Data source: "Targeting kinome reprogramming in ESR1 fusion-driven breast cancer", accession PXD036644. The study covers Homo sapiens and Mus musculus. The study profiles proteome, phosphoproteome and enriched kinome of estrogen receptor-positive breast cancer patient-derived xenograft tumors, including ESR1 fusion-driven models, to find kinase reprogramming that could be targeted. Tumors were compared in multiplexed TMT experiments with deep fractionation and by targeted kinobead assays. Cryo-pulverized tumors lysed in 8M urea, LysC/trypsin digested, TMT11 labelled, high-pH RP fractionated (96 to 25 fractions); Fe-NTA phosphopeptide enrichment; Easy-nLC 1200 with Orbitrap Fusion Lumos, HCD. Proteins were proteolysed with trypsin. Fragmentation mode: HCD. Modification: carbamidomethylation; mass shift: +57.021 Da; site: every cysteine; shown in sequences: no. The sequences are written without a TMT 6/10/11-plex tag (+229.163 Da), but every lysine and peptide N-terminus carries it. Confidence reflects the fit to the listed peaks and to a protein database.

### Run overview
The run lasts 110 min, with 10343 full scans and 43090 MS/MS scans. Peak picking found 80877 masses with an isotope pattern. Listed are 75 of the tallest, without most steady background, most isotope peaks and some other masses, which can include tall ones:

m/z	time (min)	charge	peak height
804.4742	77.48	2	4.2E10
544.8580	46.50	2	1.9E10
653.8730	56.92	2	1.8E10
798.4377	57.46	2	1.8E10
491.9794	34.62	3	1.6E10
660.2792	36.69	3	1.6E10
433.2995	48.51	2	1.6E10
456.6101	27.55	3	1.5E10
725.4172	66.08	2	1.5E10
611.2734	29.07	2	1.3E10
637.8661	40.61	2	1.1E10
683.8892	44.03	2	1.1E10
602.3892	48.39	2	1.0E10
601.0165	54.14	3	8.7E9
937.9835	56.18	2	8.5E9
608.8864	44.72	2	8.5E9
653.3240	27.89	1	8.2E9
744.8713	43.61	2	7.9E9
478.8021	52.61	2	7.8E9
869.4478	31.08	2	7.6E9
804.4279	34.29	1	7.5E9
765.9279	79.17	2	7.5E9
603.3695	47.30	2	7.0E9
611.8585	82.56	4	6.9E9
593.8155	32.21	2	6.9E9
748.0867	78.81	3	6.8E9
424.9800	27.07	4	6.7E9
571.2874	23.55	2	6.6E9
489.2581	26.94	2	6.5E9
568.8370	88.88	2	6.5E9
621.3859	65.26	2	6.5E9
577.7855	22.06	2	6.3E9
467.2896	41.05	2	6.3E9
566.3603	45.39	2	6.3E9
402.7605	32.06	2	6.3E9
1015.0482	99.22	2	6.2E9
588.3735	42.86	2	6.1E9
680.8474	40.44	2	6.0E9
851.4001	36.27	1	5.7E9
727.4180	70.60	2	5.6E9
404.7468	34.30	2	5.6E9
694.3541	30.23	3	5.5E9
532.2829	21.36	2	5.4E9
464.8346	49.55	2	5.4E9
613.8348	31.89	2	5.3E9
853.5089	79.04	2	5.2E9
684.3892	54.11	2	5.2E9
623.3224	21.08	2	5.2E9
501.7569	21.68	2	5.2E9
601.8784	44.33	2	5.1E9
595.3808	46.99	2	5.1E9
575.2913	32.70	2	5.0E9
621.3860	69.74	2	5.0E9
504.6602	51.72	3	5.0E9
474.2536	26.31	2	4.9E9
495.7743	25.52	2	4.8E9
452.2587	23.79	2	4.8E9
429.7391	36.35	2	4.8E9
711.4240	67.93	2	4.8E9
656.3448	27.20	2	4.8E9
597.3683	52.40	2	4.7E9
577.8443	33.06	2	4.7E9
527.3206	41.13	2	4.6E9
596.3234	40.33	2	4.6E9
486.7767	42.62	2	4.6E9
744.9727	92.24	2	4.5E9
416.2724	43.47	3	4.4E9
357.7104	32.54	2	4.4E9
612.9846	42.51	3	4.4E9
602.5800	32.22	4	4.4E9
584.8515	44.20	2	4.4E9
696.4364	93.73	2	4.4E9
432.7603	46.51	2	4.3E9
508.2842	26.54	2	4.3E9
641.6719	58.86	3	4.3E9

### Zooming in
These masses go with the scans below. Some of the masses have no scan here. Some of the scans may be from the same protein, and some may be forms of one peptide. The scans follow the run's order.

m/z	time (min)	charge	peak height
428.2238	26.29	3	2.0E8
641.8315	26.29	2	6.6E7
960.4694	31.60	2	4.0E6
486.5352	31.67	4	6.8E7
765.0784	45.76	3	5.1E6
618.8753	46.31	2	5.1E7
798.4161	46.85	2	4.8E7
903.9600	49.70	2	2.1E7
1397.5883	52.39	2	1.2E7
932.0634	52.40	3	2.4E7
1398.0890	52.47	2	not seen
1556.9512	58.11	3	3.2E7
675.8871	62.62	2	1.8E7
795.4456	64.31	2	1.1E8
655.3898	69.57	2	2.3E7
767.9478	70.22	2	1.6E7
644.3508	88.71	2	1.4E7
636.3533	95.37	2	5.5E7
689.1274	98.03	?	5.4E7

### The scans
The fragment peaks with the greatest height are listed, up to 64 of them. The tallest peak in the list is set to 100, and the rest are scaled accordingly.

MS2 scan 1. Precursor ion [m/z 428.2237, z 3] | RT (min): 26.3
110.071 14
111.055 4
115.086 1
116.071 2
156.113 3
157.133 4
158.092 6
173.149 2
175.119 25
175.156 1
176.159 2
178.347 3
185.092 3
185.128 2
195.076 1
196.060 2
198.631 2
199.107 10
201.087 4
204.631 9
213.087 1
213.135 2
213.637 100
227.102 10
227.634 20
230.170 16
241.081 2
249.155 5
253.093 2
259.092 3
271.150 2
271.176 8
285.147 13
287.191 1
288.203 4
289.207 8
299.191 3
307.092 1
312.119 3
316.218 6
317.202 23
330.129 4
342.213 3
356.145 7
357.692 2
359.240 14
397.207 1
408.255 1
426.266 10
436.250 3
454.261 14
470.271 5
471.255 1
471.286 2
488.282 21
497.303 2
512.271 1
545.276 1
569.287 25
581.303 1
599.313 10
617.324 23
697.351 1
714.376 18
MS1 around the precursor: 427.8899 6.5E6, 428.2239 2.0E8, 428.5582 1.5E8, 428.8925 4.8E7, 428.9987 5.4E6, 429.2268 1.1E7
Fragment annotation: y1 = 175.119 | y2 = 288.203 | y3 = 359.240 | y4 = 488.282 | y5 = 617.324 | y6 = 714.376 | y6^2+ = 357.692 | b1 = 317.202 | b2 = 454.261 | b2^2+ = 227.634 | b3 = 569.287 | b3^2+ = 285.147 | y1-NH3 = 158.092 | y2-NH3 = 271.176 | y3-NH3 = 342.213 | y4-H2O = 470.271 | y4-NH3 = 471.255 | y5-H2O = 599.313 | y6-NH3 = 697.351 | b2-H2O = 436.250 | a1 = 289.207 | a2 = 426.266 | int. AI-CO = 157.133 | int. DP-CO = 185.092 | int. AI = 185.128 | int. PE-CO = 199.107 | int. EA = 201.087 | int. DP = 213.087 | int. PE = 227.102 | int. EE-H2O = 241.081 | int. HD = 253.093 | int. EE = 259.092 | int. EEA-H2O = 312.119 | int. EEA = 330.129 | int. PEE = 356.145 | imm H = 110.071 | whole tag = 230.170
Candidate peptides:
#1 SHDPEEAIR (confidence 0.99)
From: Sister chromatid cohesion protein PDS5 homolog B (PDS5B, Q9NTI5, Homo sapiens) (or a close relative)

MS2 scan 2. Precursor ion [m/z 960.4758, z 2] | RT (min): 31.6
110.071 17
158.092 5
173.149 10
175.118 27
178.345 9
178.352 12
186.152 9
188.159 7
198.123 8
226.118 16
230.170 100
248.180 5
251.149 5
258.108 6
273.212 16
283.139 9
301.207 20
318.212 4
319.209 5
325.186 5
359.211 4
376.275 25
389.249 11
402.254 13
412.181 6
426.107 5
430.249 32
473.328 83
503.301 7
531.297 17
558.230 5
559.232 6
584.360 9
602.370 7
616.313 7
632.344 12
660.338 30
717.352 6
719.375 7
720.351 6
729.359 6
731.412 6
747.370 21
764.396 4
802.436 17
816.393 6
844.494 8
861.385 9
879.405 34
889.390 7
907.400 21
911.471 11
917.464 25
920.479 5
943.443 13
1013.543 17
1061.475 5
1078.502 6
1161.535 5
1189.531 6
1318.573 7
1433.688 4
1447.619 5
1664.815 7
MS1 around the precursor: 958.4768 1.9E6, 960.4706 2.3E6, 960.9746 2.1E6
Fragment annotation: y1 = 376.275 | y2 = 473.328 | y3 = 602.370 | y4 = 731.412 | y7 = 1013.543 | b1 = 301.207 | b2 = 430.249 | b3 = 531.297 | b4 = 660.338 | b5 = 747.370 | b6 = 907.400 | b8 = 1061.475 | b9 = 1189.531 | b10 = 1318.573 | b11 = 1447.619 | y3-H2O = 584.360 | b5-H2O = 729.359 | b6-H2O = 889.390 | a1 = 273.212 | a2 = 402.254 | a3 = 503.301 | a4 = 632.344 | a5 = 719.375 | a6 = 879.405 | a9 = 1161.535 | int. QE = 258.108 | int. PGQ = 283.139 | int. PGQE = 412.181 | whole tag = 230.170
Candidate peptides:
#1 AETESCPGQEEPK (confidence 0.99)
From: Histone-lysine N-methyltransferase 2C (KMT2C, Q8NEZ4, Homo sapiens)

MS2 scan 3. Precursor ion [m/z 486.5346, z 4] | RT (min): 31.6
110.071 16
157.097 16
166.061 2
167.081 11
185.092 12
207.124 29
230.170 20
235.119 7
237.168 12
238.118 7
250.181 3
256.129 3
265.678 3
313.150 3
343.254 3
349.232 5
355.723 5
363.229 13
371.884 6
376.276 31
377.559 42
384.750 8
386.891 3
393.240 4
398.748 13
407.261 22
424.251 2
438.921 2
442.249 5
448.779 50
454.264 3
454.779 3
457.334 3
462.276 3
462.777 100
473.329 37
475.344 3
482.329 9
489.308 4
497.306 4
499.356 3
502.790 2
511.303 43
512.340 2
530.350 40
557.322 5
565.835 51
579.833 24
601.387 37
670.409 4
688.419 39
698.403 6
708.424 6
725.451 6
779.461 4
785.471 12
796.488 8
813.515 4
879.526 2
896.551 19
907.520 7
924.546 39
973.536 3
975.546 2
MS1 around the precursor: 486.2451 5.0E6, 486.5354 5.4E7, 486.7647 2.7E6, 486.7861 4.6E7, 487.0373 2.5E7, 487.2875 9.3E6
Fragment annotation: y1 = 376.276 | y2 = 473.329 | y2^2+ = 237.168 | y3 = 530.350 | y3^2+ = 265.678 | y4 = 601.387 | y5 = 688.419 | y6 = 785.471 | y6^2+ = 393.240 | b1 = 343.254 | b2 = 499.356 | b2^2+ = 250.181 | b4 = 725.451 | b4^2+ = 363.229 | b5 = 796.488 | b5^2+ = 398.748 | b6 = 924.546 | b6^2+ = 462.777 | b7^2+ = 511.303 | b8^2+ = 579.833 | b8^3+ = 386.891 | y3-H2O = 512.340 | y5-H2O = 670.409 | b2-NH3 = 482.329 | b4-NH3 = 708.424 | b5-NH3 = 779.461 | b6-NH3 = 907.520 | b6-NH3^2+ = 454.264 | b7-NH3^2+ = 502.790 | a6 = 896.551 | int. PS-CO = 157.097 | int. PS-H2O = 167.081 | int. PS = 185.092 | int. PH-CO = 207.124 | int. PH = 235.119 | int. PSA-H2O = 238.118 | int. PSA = 256.129 | int. PSAG = 313.150 | imm H = 110.071 | whole tag = 230.170
Candidate peptides:
#1 LRPEAQPHPSAGPK (confidence 0.99)
From: Tight junction protein 1 (TJP1, Q07157, Homo sapiens)

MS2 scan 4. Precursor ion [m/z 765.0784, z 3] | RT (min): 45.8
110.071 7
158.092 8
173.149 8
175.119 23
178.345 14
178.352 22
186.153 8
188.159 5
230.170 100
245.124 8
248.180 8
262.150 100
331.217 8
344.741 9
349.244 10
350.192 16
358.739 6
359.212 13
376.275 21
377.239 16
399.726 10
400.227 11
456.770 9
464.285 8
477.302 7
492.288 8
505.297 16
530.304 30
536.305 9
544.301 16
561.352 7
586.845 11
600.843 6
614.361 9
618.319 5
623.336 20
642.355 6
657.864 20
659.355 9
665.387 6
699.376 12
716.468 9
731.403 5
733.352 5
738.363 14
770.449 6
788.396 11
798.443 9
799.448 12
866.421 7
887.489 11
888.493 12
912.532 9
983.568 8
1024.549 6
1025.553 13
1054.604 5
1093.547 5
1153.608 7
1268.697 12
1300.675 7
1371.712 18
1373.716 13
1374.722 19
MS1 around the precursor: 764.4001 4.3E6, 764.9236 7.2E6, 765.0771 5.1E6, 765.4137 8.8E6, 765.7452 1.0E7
Fragment annotation: y1 = 376.275 | y2 = 536.305 | y3 = 623.336 | y4 = 738.363 | y5 = 866.421 | y7 = 1093.547 | b1 = 359.212 | b2 = 716.468 | b2^2+ = 358.739 | b4^2+ = 464.285 | b5^2+ = 544.301 | b6^2+ = 600.843 | b7^2+ = 657.864 | a1 = 331.217 | whole tag = 230.170
Candidate peptides:
#1 EKPNCLNLQDSCK (confidence 0.99)
From: GDNF family receptor alpha-1 (GFRA1, P56159, Homo sapiens)

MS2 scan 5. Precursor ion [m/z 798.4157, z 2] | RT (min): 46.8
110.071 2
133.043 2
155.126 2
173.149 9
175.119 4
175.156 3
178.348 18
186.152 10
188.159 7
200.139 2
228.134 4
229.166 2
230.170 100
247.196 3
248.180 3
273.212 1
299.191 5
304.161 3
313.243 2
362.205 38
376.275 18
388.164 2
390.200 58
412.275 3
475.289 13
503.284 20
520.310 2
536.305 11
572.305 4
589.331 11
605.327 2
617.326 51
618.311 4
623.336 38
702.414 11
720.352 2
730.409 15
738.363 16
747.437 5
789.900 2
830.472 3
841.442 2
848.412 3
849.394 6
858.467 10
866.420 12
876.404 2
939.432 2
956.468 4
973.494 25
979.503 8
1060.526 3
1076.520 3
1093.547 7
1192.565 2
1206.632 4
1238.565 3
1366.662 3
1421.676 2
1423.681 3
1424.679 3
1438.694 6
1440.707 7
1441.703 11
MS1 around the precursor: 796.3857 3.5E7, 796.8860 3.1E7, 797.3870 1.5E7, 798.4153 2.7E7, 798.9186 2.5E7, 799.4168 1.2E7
Against scan 4, this peptide measures about 697.40 Da lighter. Shared peaks include that scan's y1, y2, y3, y4, y5 and y7.
Fragment annotation: y1 = 376.275 | y2 = 536.305 | y3 = 623.336 | y4 = 738.363 | y5 = 866.420 | y6 = 979.503 | y7 = 1093.547 | y8 = 1206.632 | b1 = 390.200 | b2 = 503.284 | b3 = 617.326 | b4 = 730.409 | b5 = 858.467 | b6 = 973.494 | b7 = 1060.526 | y3-H2O = 605.327 | y4-H2O = 720.352 | y5-H2O = 848.412 | y5-NH3 = 849.394 | y7-NH3 = 1076.520 | b5-NH3 = 841.442 | b6-NH3 = 956.468 | a1 = 362.205 | a2 = 475.289 | a3 = 589.331 | a4 = 702.414 | a5 = 830.472 | precursor-NH3^2+ = 789.900 | int. LN-CO = 200.139 | int. LN = 228.134 | imm C(cam) = 133.043 | whole tag = 230.170
Candidate peptides:
#1 CLNLQDSCK (confidence 0.99)
From: GDNF family receptor alpha-1 (GFRA1, P56159, Homo sapiens)

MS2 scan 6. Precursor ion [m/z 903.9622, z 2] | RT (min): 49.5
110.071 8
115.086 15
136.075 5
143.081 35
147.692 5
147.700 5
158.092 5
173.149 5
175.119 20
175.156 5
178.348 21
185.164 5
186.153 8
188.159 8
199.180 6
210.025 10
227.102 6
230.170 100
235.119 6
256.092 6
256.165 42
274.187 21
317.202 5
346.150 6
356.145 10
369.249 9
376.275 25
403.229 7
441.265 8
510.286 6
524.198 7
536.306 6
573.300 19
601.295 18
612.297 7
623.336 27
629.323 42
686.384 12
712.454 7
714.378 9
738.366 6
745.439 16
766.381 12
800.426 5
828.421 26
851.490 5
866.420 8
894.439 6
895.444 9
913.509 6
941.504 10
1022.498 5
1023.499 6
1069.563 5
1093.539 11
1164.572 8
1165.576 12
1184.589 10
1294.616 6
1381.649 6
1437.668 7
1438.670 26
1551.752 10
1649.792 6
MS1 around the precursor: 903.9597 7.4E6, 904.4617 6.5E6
Compared with scan 5, this peptide measures about 211.09 Da heavier. The peaks in common include that scan's y1, y2, y3, y4, y5 and y7. Moved by the same mass: that scan's b1 to 601.295 (b3 here), b2 to 714.378 (b4 here), b3 to 828.421 (b5 here), b4 to 941.504 (b6 here), b5 to 1069.563 (b7 here).
Fragment annotation: y1 = 376.275 | y2 = 536.306 | y3 = 623.336 | y4 = 738.366 | y5 = 866.420 | y7 = 1093.539 | b2 = 441.265 | b3 = 601.295 | b4 = 714.378 | b5 = 828.421 | b6 = 941.504 | b7 = 1069.563 | b8 = 1184.589 | a3 = 573.300 | a4 = 686.384 | a5 = 800.426 | a6 = 913.509 | precursor-NH3^2+ = 895.444 | whole tag = 230.170
Candidate peptides:
#1 PNCLNLQDSCK (confidence 0.99)
From: GDNF family receptor alpha-1 (GFRA1, P56159, Homo sapiens)

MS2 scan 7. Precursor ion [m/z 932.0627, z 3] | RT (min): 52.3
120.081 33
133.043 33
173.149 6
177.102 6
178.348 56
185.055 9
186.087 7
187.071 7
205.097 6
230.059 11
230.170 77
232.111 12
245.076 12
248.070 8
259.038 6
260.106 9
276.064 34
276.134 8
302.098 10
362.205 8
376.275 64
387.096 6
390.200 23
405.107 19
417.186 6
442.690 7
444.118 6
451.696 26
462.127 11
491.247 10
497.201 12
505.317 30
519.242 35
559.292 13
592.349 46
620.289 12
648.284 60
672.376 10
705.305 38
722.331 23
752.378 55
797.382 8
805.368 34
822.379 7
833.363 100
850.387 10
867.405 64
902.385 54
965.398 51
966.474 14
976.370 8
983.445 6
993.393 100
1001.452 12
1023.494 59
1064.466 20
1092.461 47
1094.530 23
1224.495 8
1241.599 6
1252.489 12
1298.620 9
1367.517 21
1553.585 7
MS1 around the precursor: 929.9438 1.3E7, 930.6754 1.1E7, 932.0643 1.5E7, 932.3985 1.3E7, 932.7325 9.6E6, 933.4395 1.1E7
Fragment annotation: y1 = 376.275 | y2 = 505.317 | y3 = 592.349 | y4 = 752.378 | y5 = 867.405 | y6 = 966.474 | y7 = 1023.494 | y8 = 1094.530 | y9 = 1241.599 | y10 = 1298.620 | b1 = 390.200 | b2 = 519.242 | b3 = 648.284 | b4 = 705.305 | b5 = 833.363 | b6 = 993.393 | b7 = 1092.461 | b8 = 1252.489 | b9 = 1367.517 | b11 = 1553.585 | y5-NH3 = 850.387 | b6-NH3 = 976.370 | a1 = 362.205 | a2 = 491.247 | a3 = 620.289 | a5 = 805.368 | a6 = 965.398 | a7 = 1064.466 | a8 = 1224.495 | int. GF-CO = 177.102 | int. GQ = 186.087 | int. EG = 187.071 | int. GF = 205.097 | int. CS-H2O = 230.059 | int. CV-CO = 232.111 | int. DE = 245.076 | int. CS = 248.070 | int. CV = 260.106 | int. CD = 276.064 | int. GFA = 276.134 | int. DEG = 302.098 | int. CDE-H2O = 387.096 | int. CDE = 405.107 | int. CDEG = 462.127 | imm F = 120.081 | imm C(cam) = 133.043 | whole tag = 230.170
Candidate peptides:
#1 CEEGQCVCDEGFAGVDCSEK (confidence 0.99)
From: Tenascin (TNC, P24821, Homo sapiens)

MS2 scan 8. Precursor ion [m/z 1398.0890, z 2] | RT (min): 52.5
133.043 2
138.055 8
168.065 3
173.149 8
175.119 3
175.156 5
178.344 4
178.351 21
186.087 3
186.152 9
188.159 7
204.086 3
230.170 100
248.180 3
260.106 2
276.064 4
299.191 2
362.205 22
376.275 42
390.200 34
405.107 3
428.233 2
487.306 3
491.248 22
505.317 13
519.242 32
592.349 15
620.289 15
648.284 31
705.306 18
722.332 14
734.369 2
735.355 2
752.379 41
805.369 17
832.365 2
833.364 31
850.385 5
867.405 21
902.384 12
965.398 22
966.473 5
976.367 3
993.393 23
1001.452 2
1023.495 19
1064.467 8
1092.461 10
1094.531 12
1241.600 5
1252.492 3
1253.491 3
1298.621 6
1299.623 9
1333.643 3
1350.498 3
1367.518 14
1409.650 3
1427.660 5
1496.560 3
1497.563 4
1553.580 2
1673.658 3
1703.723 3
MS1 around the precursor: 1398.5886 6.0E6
Fragment annotation: y1 = 376.275 | y2 = 505.317 | y3 = 592.349 | y4 = 752.379 | y5 = 867.405 | y6 = 966.473 | y7 = 1023.495 | y8 = 1094.531 | y9 = 1241.600 | y10 = 1298.621 | y11 = 1427.660 | b1 = 390.200 | b2 = 519.242 | b3 = 648.284 | b4 = 705.306 | b5 = 833.364 | b6 = 993.393 | b7 = 1092.461 | b8 = 1252.492 | b9 = 1367.518 | b10 = 1496.560 | b11 = 1553.580 | y2-H2O = 487.306 | y4-H2O = 734.369 | y4-NH3 = 735.355 | y5-NH3 = 850.385 | y11-H2O = 1409.650 | b6-NH3 = 976.367 | b9-NH3 = 1350.498 | a1 = 362.205 | a2 = 491.248 | a3 = 620.289 | a5 = 805.369 | a6 = 965.398 | a7 = 1064.467 | int. GQ = 186.087 | int. CV = 260.106 | int. CD = 276.064 | int. CDE = 405.107 | imm C(cam) = 133.043 | whole tag = 230.170 | b8 iso1 = 1253.491 | y10 iso1 = 1299.623 | b10 iso1 = 1497.563
Candidate peptides:
#1 CEEGQCVCDEGFAGVDCSEK selected as M+1 (confidence 0.99)
From: Tenascin (TNC, P24821, Homo sapiens)

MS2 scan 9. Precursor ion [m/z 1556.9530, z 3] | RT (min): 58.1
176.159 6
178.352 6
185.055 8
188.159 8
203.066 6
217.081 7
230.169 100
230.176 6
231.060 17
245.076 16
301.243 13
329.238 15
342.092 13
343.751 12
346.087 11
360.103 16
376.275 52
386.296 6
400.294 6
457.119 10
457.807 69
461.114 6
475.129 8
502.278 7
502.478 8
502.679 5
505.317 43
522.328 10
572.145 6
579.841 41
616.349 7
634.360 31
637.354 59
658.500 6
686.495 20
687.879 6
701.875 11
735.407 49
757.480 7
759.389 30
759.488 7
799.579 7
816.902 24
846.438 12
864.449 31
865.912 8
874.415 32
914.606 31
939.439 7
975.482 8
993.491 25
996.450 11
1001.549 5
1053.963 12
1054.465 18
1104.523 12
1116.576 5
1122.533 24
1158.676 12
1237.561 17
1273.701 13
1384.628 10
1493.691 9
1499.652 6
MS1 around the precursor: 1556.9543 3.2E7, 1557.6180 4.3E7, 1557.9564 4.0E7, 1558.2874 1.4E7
Fragment annotation: y1 = 376.275 | y2 = 505.317 | y3 = 634.360 | y4 = 735.407 | y5 = 864.449 | y6 = 993.491 | y7 = 1122.533 | y8 = 1237.561 | y9 = 1384.628 | y10 = 1499.652 | b1 = 329.238 | b2 = 686.495 | b2^2+ = 343.751 | b3 = 799.579 | b3^2+ = 400.294 | b4 = 914.606 | b4^2+ = 457.807 | b5^2+ = 522.328 | b6 = 1158.676 | b6^2+ = 579.841 | b7 = 1273.701 | b7^2+ = 637.354 | b8^2+ = 701.875 | b9^2+ = 759.389 | b10^2+ = 816.902 | b11^2+ = 874.415 | b13^2+ = 996.450 | b14^2+ = 1053.963 | y3-H2O = 616.349 | y5-H2O = 846.438 | y6-H2O = 975.482 | y7-H2O = 1104.523 | a1 = 301.243 | a2 = 658.500 | int. DD-CO = 203.066 | int. DE-CO = 217.081 | int. DD = 231.060 | int. DE = 245.076 | int. DED-H2O = 342.092 | int. DDD = 346.087 | int. DED = 360.103 | int. DDDD = 461.114 | int. DEDD = 475.129 | whole tag = 230.169 | b14^2+ iso1 = 1054.465
Candidate peptides:
#1 VKLDEDDEDDDEDDEDDEDDDDDDFDEEETEEK (confidence 0.99)
From: Nucleophosmin (Npm1, Q61937, Mus musculus)

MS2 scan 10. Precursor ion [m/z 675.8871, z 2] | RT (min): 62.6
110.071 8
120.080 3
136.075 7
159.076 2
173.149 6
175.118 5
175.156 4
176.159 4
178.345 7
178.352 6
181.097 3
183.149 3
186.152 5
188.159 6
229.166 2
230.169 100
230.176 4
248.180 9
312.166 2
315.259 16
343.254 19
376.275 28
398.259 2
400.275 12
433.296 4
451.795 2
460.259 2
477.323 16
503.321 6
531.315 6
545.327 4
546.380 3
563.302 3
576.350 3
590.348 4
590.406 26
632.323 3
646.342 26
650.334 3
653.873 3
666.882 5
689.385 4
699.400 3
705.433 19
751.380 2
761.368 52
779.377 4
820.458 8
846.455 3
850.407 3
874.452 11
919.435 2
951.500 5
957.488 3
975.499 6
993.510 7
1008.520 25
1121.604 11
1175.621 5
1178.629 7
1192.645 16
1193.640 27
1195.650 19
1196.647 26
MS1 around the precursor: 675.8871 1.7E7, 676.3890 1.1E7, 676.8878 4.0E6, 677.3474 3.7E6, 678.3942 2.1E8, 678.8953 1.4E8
Fragment annotation: y1 = 376.275 | y2 = 477.323 | y3 = 590.406 | y4 = 705.433 | y5 = 820.458 | y6 = 951.500 | y7 = 1008.520 | b1 = 343.254 | b2 = 400.275 | b3 = 531.315 | b4 = 646.342 | b5 = 761.368 | b6 = 874.452 | b7 = 975.499 | b7-H2O = 957.488 | a1 = 315.259 | a3 = 503.321 | a6 = 846.455 | precursor-H2O^2+ = 666.882 | whole tag = 230.169
Candidate peptides:
#1 LGMDDLTK (confidence 0.99)
From: Sister chromatid cohesion protein PDS5 homolog B (PDS5B, Q9NTI5, Homo sapiens)

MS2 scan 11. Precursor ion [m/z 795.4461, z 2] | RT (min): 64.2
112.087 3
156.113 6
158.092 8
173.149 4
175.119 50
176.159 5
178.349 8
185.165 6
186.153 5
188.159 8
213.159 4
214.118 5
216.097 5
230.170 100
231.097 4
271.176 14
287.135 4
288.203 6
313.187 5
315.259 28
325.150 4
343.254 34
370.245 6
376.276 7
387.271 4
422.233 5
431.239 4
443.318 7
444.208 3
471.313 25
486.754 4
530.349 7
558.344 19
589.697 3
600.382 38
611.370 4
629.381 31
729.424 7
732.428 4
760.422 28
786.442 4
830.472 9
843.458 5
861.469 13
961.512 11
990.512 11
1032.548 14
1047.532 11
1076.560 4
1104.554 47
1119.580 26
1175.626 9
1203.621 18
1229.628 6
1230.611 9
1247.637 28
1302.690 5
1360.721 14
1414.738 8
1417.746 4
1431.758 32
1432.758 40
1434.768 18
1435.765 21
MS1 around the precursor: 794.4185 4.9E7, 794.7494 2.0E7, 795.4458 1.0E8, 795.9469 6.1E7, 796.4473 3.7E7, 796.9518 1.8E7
Fragment annotation: y1 = 175.119 | y2 = 288.203 | y3 = 387.271 | y6 = 600.382 | y7 = 729.424 | y8 = 830.472 | y9 = 961.512 | y10 = 1032.548 | y11 = 1119.580 | y12 = 1247.637 | b1 = 343.254 | b2 = 471.313 | b3 = 558.344 | b4 = 629.381 | b5 = 760.422 | b6 = 861.469 | b7 = 990.512 | b8 = 1047.532 | b9 = 1104.554 | b10 = 1203.621 | b11 = 1302.690 | y1-NH3 = 158.092 | y2-NH3 = 271.176 | y3-NH3 = 370.245 | y12-H2O = 1229.628 | y12-NH3 = 1230.611 | b4-H2O = 611.370 | b6-H2O = 843.458 | a1 = 315.259 | a2 = 443.318 | a3 = 530.349 | a5 = 732.428 | a9 = 1076.560 | a10 = 1175.626 | precursor-H2O^2+ = 786.442 | int. VL-CO = 185.165 | int. VL = 213.159 | int. GGV = 214.118 | int. QS = 216.097 | int. TE = 231.097 | int. QSA = 287.135 | int. GGVV = 313.187 | imm R-NH3 = 112.087 | whole tag = 230.170
Candidate peptides:
#1 LQSAMTEGGVVLR (confidence 0.99)
From: Large ribosomal subunit protein uL18m (MRPL18, Q9H0U6, Homo sapiens)

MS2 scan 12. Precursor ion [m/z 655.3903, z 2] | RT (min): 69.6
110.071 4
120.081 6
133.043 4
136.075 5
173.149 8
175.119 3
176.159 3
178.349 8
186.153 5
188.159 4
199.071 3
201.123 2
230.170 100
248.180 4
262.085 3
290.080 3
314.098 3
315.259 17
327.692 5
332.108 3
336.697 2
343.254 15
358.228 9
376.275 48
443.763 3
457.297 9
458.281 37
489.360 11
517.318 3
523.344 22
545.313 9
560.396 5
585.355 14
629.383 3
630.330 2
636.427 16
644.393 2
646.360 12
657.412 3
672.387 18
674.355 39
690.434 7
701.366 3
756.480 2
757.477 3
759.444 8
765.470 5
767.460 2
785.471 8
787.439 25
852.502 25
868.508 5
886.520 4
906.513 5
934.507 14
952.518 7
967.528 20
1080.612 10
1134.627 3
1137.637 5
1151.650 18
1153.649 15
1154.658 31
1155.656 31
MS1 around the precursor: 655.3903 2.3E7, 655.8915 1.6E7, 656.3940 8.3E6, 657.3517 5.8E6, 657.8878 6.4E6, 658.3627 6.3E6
Fragment annotation: y1 = 376.275 | y2 = 523.344 | y3 = 636.427 | y4 = 765.470 | y5 = 852.502 | y6 = 967.528 | b1 = 343.254 | b2 = 458.281 | b3 = 545.313 | b4 = 674.355 | b5 = 787.439 | b6 = 934.507 | a1 = 315.259 | a3 = 517.318 | a4 = 646.360 | a5 = 759.444 | a6 = 906.513 | int. DSE-H2O = 314.098 | int. DSE = 332.108 | imm F = 120.081 | whole tag = 230.170
Candidate peptides:
#1 IDSELFK (confidence 0.99)
From: Histone-lysine N-methyltransferase 2C (KMT2C, Q8NEZ4, Homo sapiens)

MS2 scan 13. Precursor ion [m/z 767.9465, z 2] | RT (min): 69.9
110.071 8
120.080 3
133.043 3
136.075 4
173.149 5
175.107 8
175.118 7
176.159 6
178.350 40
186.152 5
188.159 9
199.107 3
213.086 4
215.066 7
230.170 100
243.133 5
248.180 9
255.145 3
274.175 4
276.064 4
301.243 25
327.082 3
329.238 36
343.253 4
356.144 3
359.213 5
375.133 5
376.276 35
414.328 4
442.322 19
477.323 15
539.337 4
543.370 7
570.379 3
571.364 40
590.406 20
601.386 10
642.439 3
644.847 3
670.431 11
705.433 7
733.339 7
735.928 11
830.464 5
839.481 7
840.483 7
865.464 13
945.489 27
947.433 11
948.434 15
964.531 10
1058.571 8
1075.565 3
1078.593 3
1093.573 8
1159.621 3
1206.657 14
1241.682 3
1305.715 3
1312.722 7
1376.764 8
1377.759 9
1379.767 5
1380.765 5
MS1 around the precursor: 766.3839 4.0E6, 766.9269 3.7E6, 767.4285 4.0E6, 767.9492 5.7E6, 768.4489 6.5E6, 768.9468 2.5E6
Fragment annotation: y1 = 376.276 | y2 = 477.323 | y3 = 590.406 | y4 = 705.433 | y5 = 865.464 | y6 = 964.531 | y7 = 1093.573 | y8 = 1206.657 | b1 = 329.238 | b2 = 442.322 | b3 = 571.364 | b4 = 670.431 | b5 = 830.464 | b6 = 945.489 | b7 = 1058.571 | b8 = 1159.621 | y7-H2O = 1075.565 | a1 = 301.243 | a2 = 414.328 | a3 = 543.370 | a4 = 642.439 | int. IE = 243.133 | int. CD = 276.064 | int. VCD = 375.133 | imm C(cam) = 133.043 | whole tag = 230.170
Candidate peptides:
#1 VIEVCDLTK (confidence 0.99)
From: Phagosome assembly factor 1 (PHAF1, Q9BSU1, Homo sapiens)

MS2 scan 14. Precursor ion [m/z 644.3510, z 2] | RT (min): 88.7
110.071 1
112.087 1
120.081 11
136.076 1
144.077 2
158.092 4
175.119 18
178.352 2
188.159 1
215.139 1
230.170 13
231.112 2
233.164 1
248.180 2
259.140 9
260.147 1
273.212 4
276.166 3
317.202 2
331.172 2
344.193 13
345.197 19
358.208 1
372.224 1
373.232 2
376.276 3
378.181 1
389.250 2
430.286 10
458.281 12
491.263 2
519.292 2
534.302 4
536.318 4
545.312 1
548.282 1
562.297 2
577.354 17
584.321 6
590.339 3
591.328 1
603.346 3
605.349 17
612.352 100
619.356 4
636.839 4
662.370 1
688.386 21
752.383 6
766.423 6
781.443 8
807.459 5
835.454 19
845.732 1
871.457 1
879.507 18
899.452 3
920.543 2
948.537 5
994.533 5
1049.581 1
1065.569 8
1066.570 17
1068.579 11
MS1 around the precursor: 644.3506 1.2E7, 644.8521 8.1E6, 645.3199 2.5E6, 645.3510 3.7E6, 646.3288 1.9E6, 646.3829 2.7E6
Fragment annotation: y1 = 175.119 | y2 = 276.166 | y3 = 389.250 | y4 = 536.318 | b1 = 345.197 | b2 = 458.281 | b3 = 605.349 | b4 = 752.383 | b5 = 899.452 | y1-NH3 = 158.092 | y2-NH3 = 259.140 | y3-NH3 = 372.224 | y4-NH3 = 519.292 | y4-NH3^2+ = 260.147 | y5-CH4SO = 619.356 | y6-CH4SO = 766.423 | y7-CH4SO = 879.507 | b4-CH4SO = 688.386 | b5-CH4SO = 835.454 | b6-CH4SO = 948.537 | b6-H2O = 994.533 | b7-CH4SO = 1049.581 | a1 = 317.202 | a2 = 430.286 | a3 = 577.354 | a5 = 871.457 | precursor-CH4SO^2+ = 612.352 | imm R-NH3 = 112.087 | imm F = 120.081 | whole tag = 230.170
Candidate peptides:
#1 DIFM[Oxidation]FITR (confidence 0.99)
From: Sister chromatid cohesion protein PDS5 homolog B (PDS5B, Q9NTI5, Homo sapiens)

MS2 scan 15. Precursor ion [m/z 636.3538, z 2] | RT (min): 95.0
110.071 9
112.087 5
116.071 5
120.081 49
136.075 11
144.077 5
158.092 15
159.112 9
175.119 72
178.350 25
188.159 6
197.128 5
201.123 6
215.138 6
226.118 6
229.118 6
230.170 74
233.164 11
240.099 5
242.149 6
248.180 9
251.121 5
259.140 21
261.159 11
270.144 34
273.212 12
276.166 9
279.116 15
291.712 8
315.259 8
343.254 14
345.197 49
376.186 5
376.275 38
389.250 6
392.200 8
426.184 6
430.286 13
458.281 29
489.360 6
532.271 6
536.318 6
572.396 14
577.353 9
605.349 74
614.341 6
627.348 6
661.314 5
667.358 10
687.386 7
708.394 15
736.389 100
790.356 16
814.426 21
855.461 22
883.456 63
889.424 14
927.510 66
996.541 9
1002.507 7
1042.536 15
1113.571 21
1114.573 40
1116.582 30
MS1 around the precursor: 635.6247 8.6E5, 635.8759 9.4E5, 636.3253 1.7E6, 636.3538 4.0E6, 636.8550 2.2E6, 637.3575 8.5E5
Against scan 14, the neutral mass is about 15.99 Da lighter. The peaks in common include scan 14's b1, b2, b3, y1, y2, y3 and y4. Shifted by that mass: scan 14's b4 to 736.389, b5 to 883.456.
Fragment annotation: y1 = 175.119 | y2 = 276.166 | y3 = 389.250 | y4 = 536.318 | y5 = 667.358 | y6 = 814.426 | y7 = 927.510 | b1 = 345.197 | b2 = 458.281 | b3 = 605.349 | b4 = 736.389 | b5 = 883.456 | b6 = 996.541 | y1-NH3 = 158.092 | y2-NH3 = 259.140 | a2 = 430.286 | a3 = 577.353 | a4 = 708.394 | a5 = 855.461 | precursor-H2O^2+ = 627.348 | int. IT-H2O = 197.128 | int. IT = 215.138 | int. IF-CO = 233.164 | int. FM-CO = 251.121 | int. IF = 261.159 | int. FM = 279.116 | int. IFM = 392.200 | int. FMF = 426.184 | imm R-NH3 = 112.087 | imm F = 120.081 | whole tag = 230.170
Candidate peptides:
#1 DIFMFITR (confidence 0.99)
From: Sister chromatid cohesion protein PDS5 homolog B (PDS5B, Q9NTI5, Homo sapiens)

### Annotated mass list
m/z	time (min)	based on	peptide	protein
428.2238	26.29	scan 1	SHDPEEAIR	PDS5B (or a close relative)
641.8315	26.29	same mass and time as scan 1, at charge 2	SHDPEEAIR	PDS5B (or a close relative)
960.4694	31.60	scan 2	AETESCPGQEEPK	KMT2C
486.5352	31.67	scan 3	LRPEAQPHPSAGPK	TJP1
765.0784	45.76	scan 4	EKPNCLNLQDSCK	GFRA1
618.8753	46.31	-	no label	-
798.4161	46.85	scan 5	CLNLQDSCK	GFRA1
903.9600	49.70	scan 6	PNCLNLQDSCK	GFRA1
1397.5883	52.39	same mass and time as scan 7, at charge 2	CEEGQCVCDEGFAGVDCSEK	TNC
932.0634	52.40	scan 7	CEEGQCVCDEGFAGVDCSEK	TNC
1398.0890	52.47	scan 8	CEEGQCVCDEGFAGVDCSEK selected as M+1	TNC
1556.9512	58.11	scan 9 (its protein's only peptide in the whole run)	VKLDEDDEDDDEDDEDDEDDDDDDFDEEETEEK	Npm1 (rests on one peptide)
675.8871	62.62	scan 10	LGMDDLTK	PDS5B
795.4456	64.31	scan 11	LQSAMTEGGVVLR	MRPL18
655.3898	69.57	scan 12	IDSELFK	KMT2C
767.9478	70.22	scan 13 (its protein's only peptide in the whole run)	VIEVCDLTK	PHAF1 (rests on one peptide)
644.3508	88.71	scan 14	DIFM[Oxidation]FITR	PDS5B
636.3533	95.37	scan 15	DIFMFITR	PDS5B
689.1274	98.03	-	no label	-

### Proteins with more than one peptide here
- Scans 1, 10, 14 and 15: 3 peptides of Sister chromatid cohesion protein PDS5 homolog B (PDS5B, Q9NTI5, Homo sapiens). These scans cover residues 105-112, 359-367 and 1229-1236 of its 1447 residues. 1 of the peptides could also come from a close relative.
- Scans 2 and 12: 2 peptides of Histone-lysine N-methyltransferase 2C (KMT2C, Q8NEZ4, Homo sapiens). These scans cover residues 1731-1737 and 3723-3735 of its 4911 residues.
- Scans 4, 5 and 6: 3 peptides of GDNF family receptor alpha-1 (GFRA1, P56159, Homo sapiens). These scans cover residues 239-251 of its 465 residues.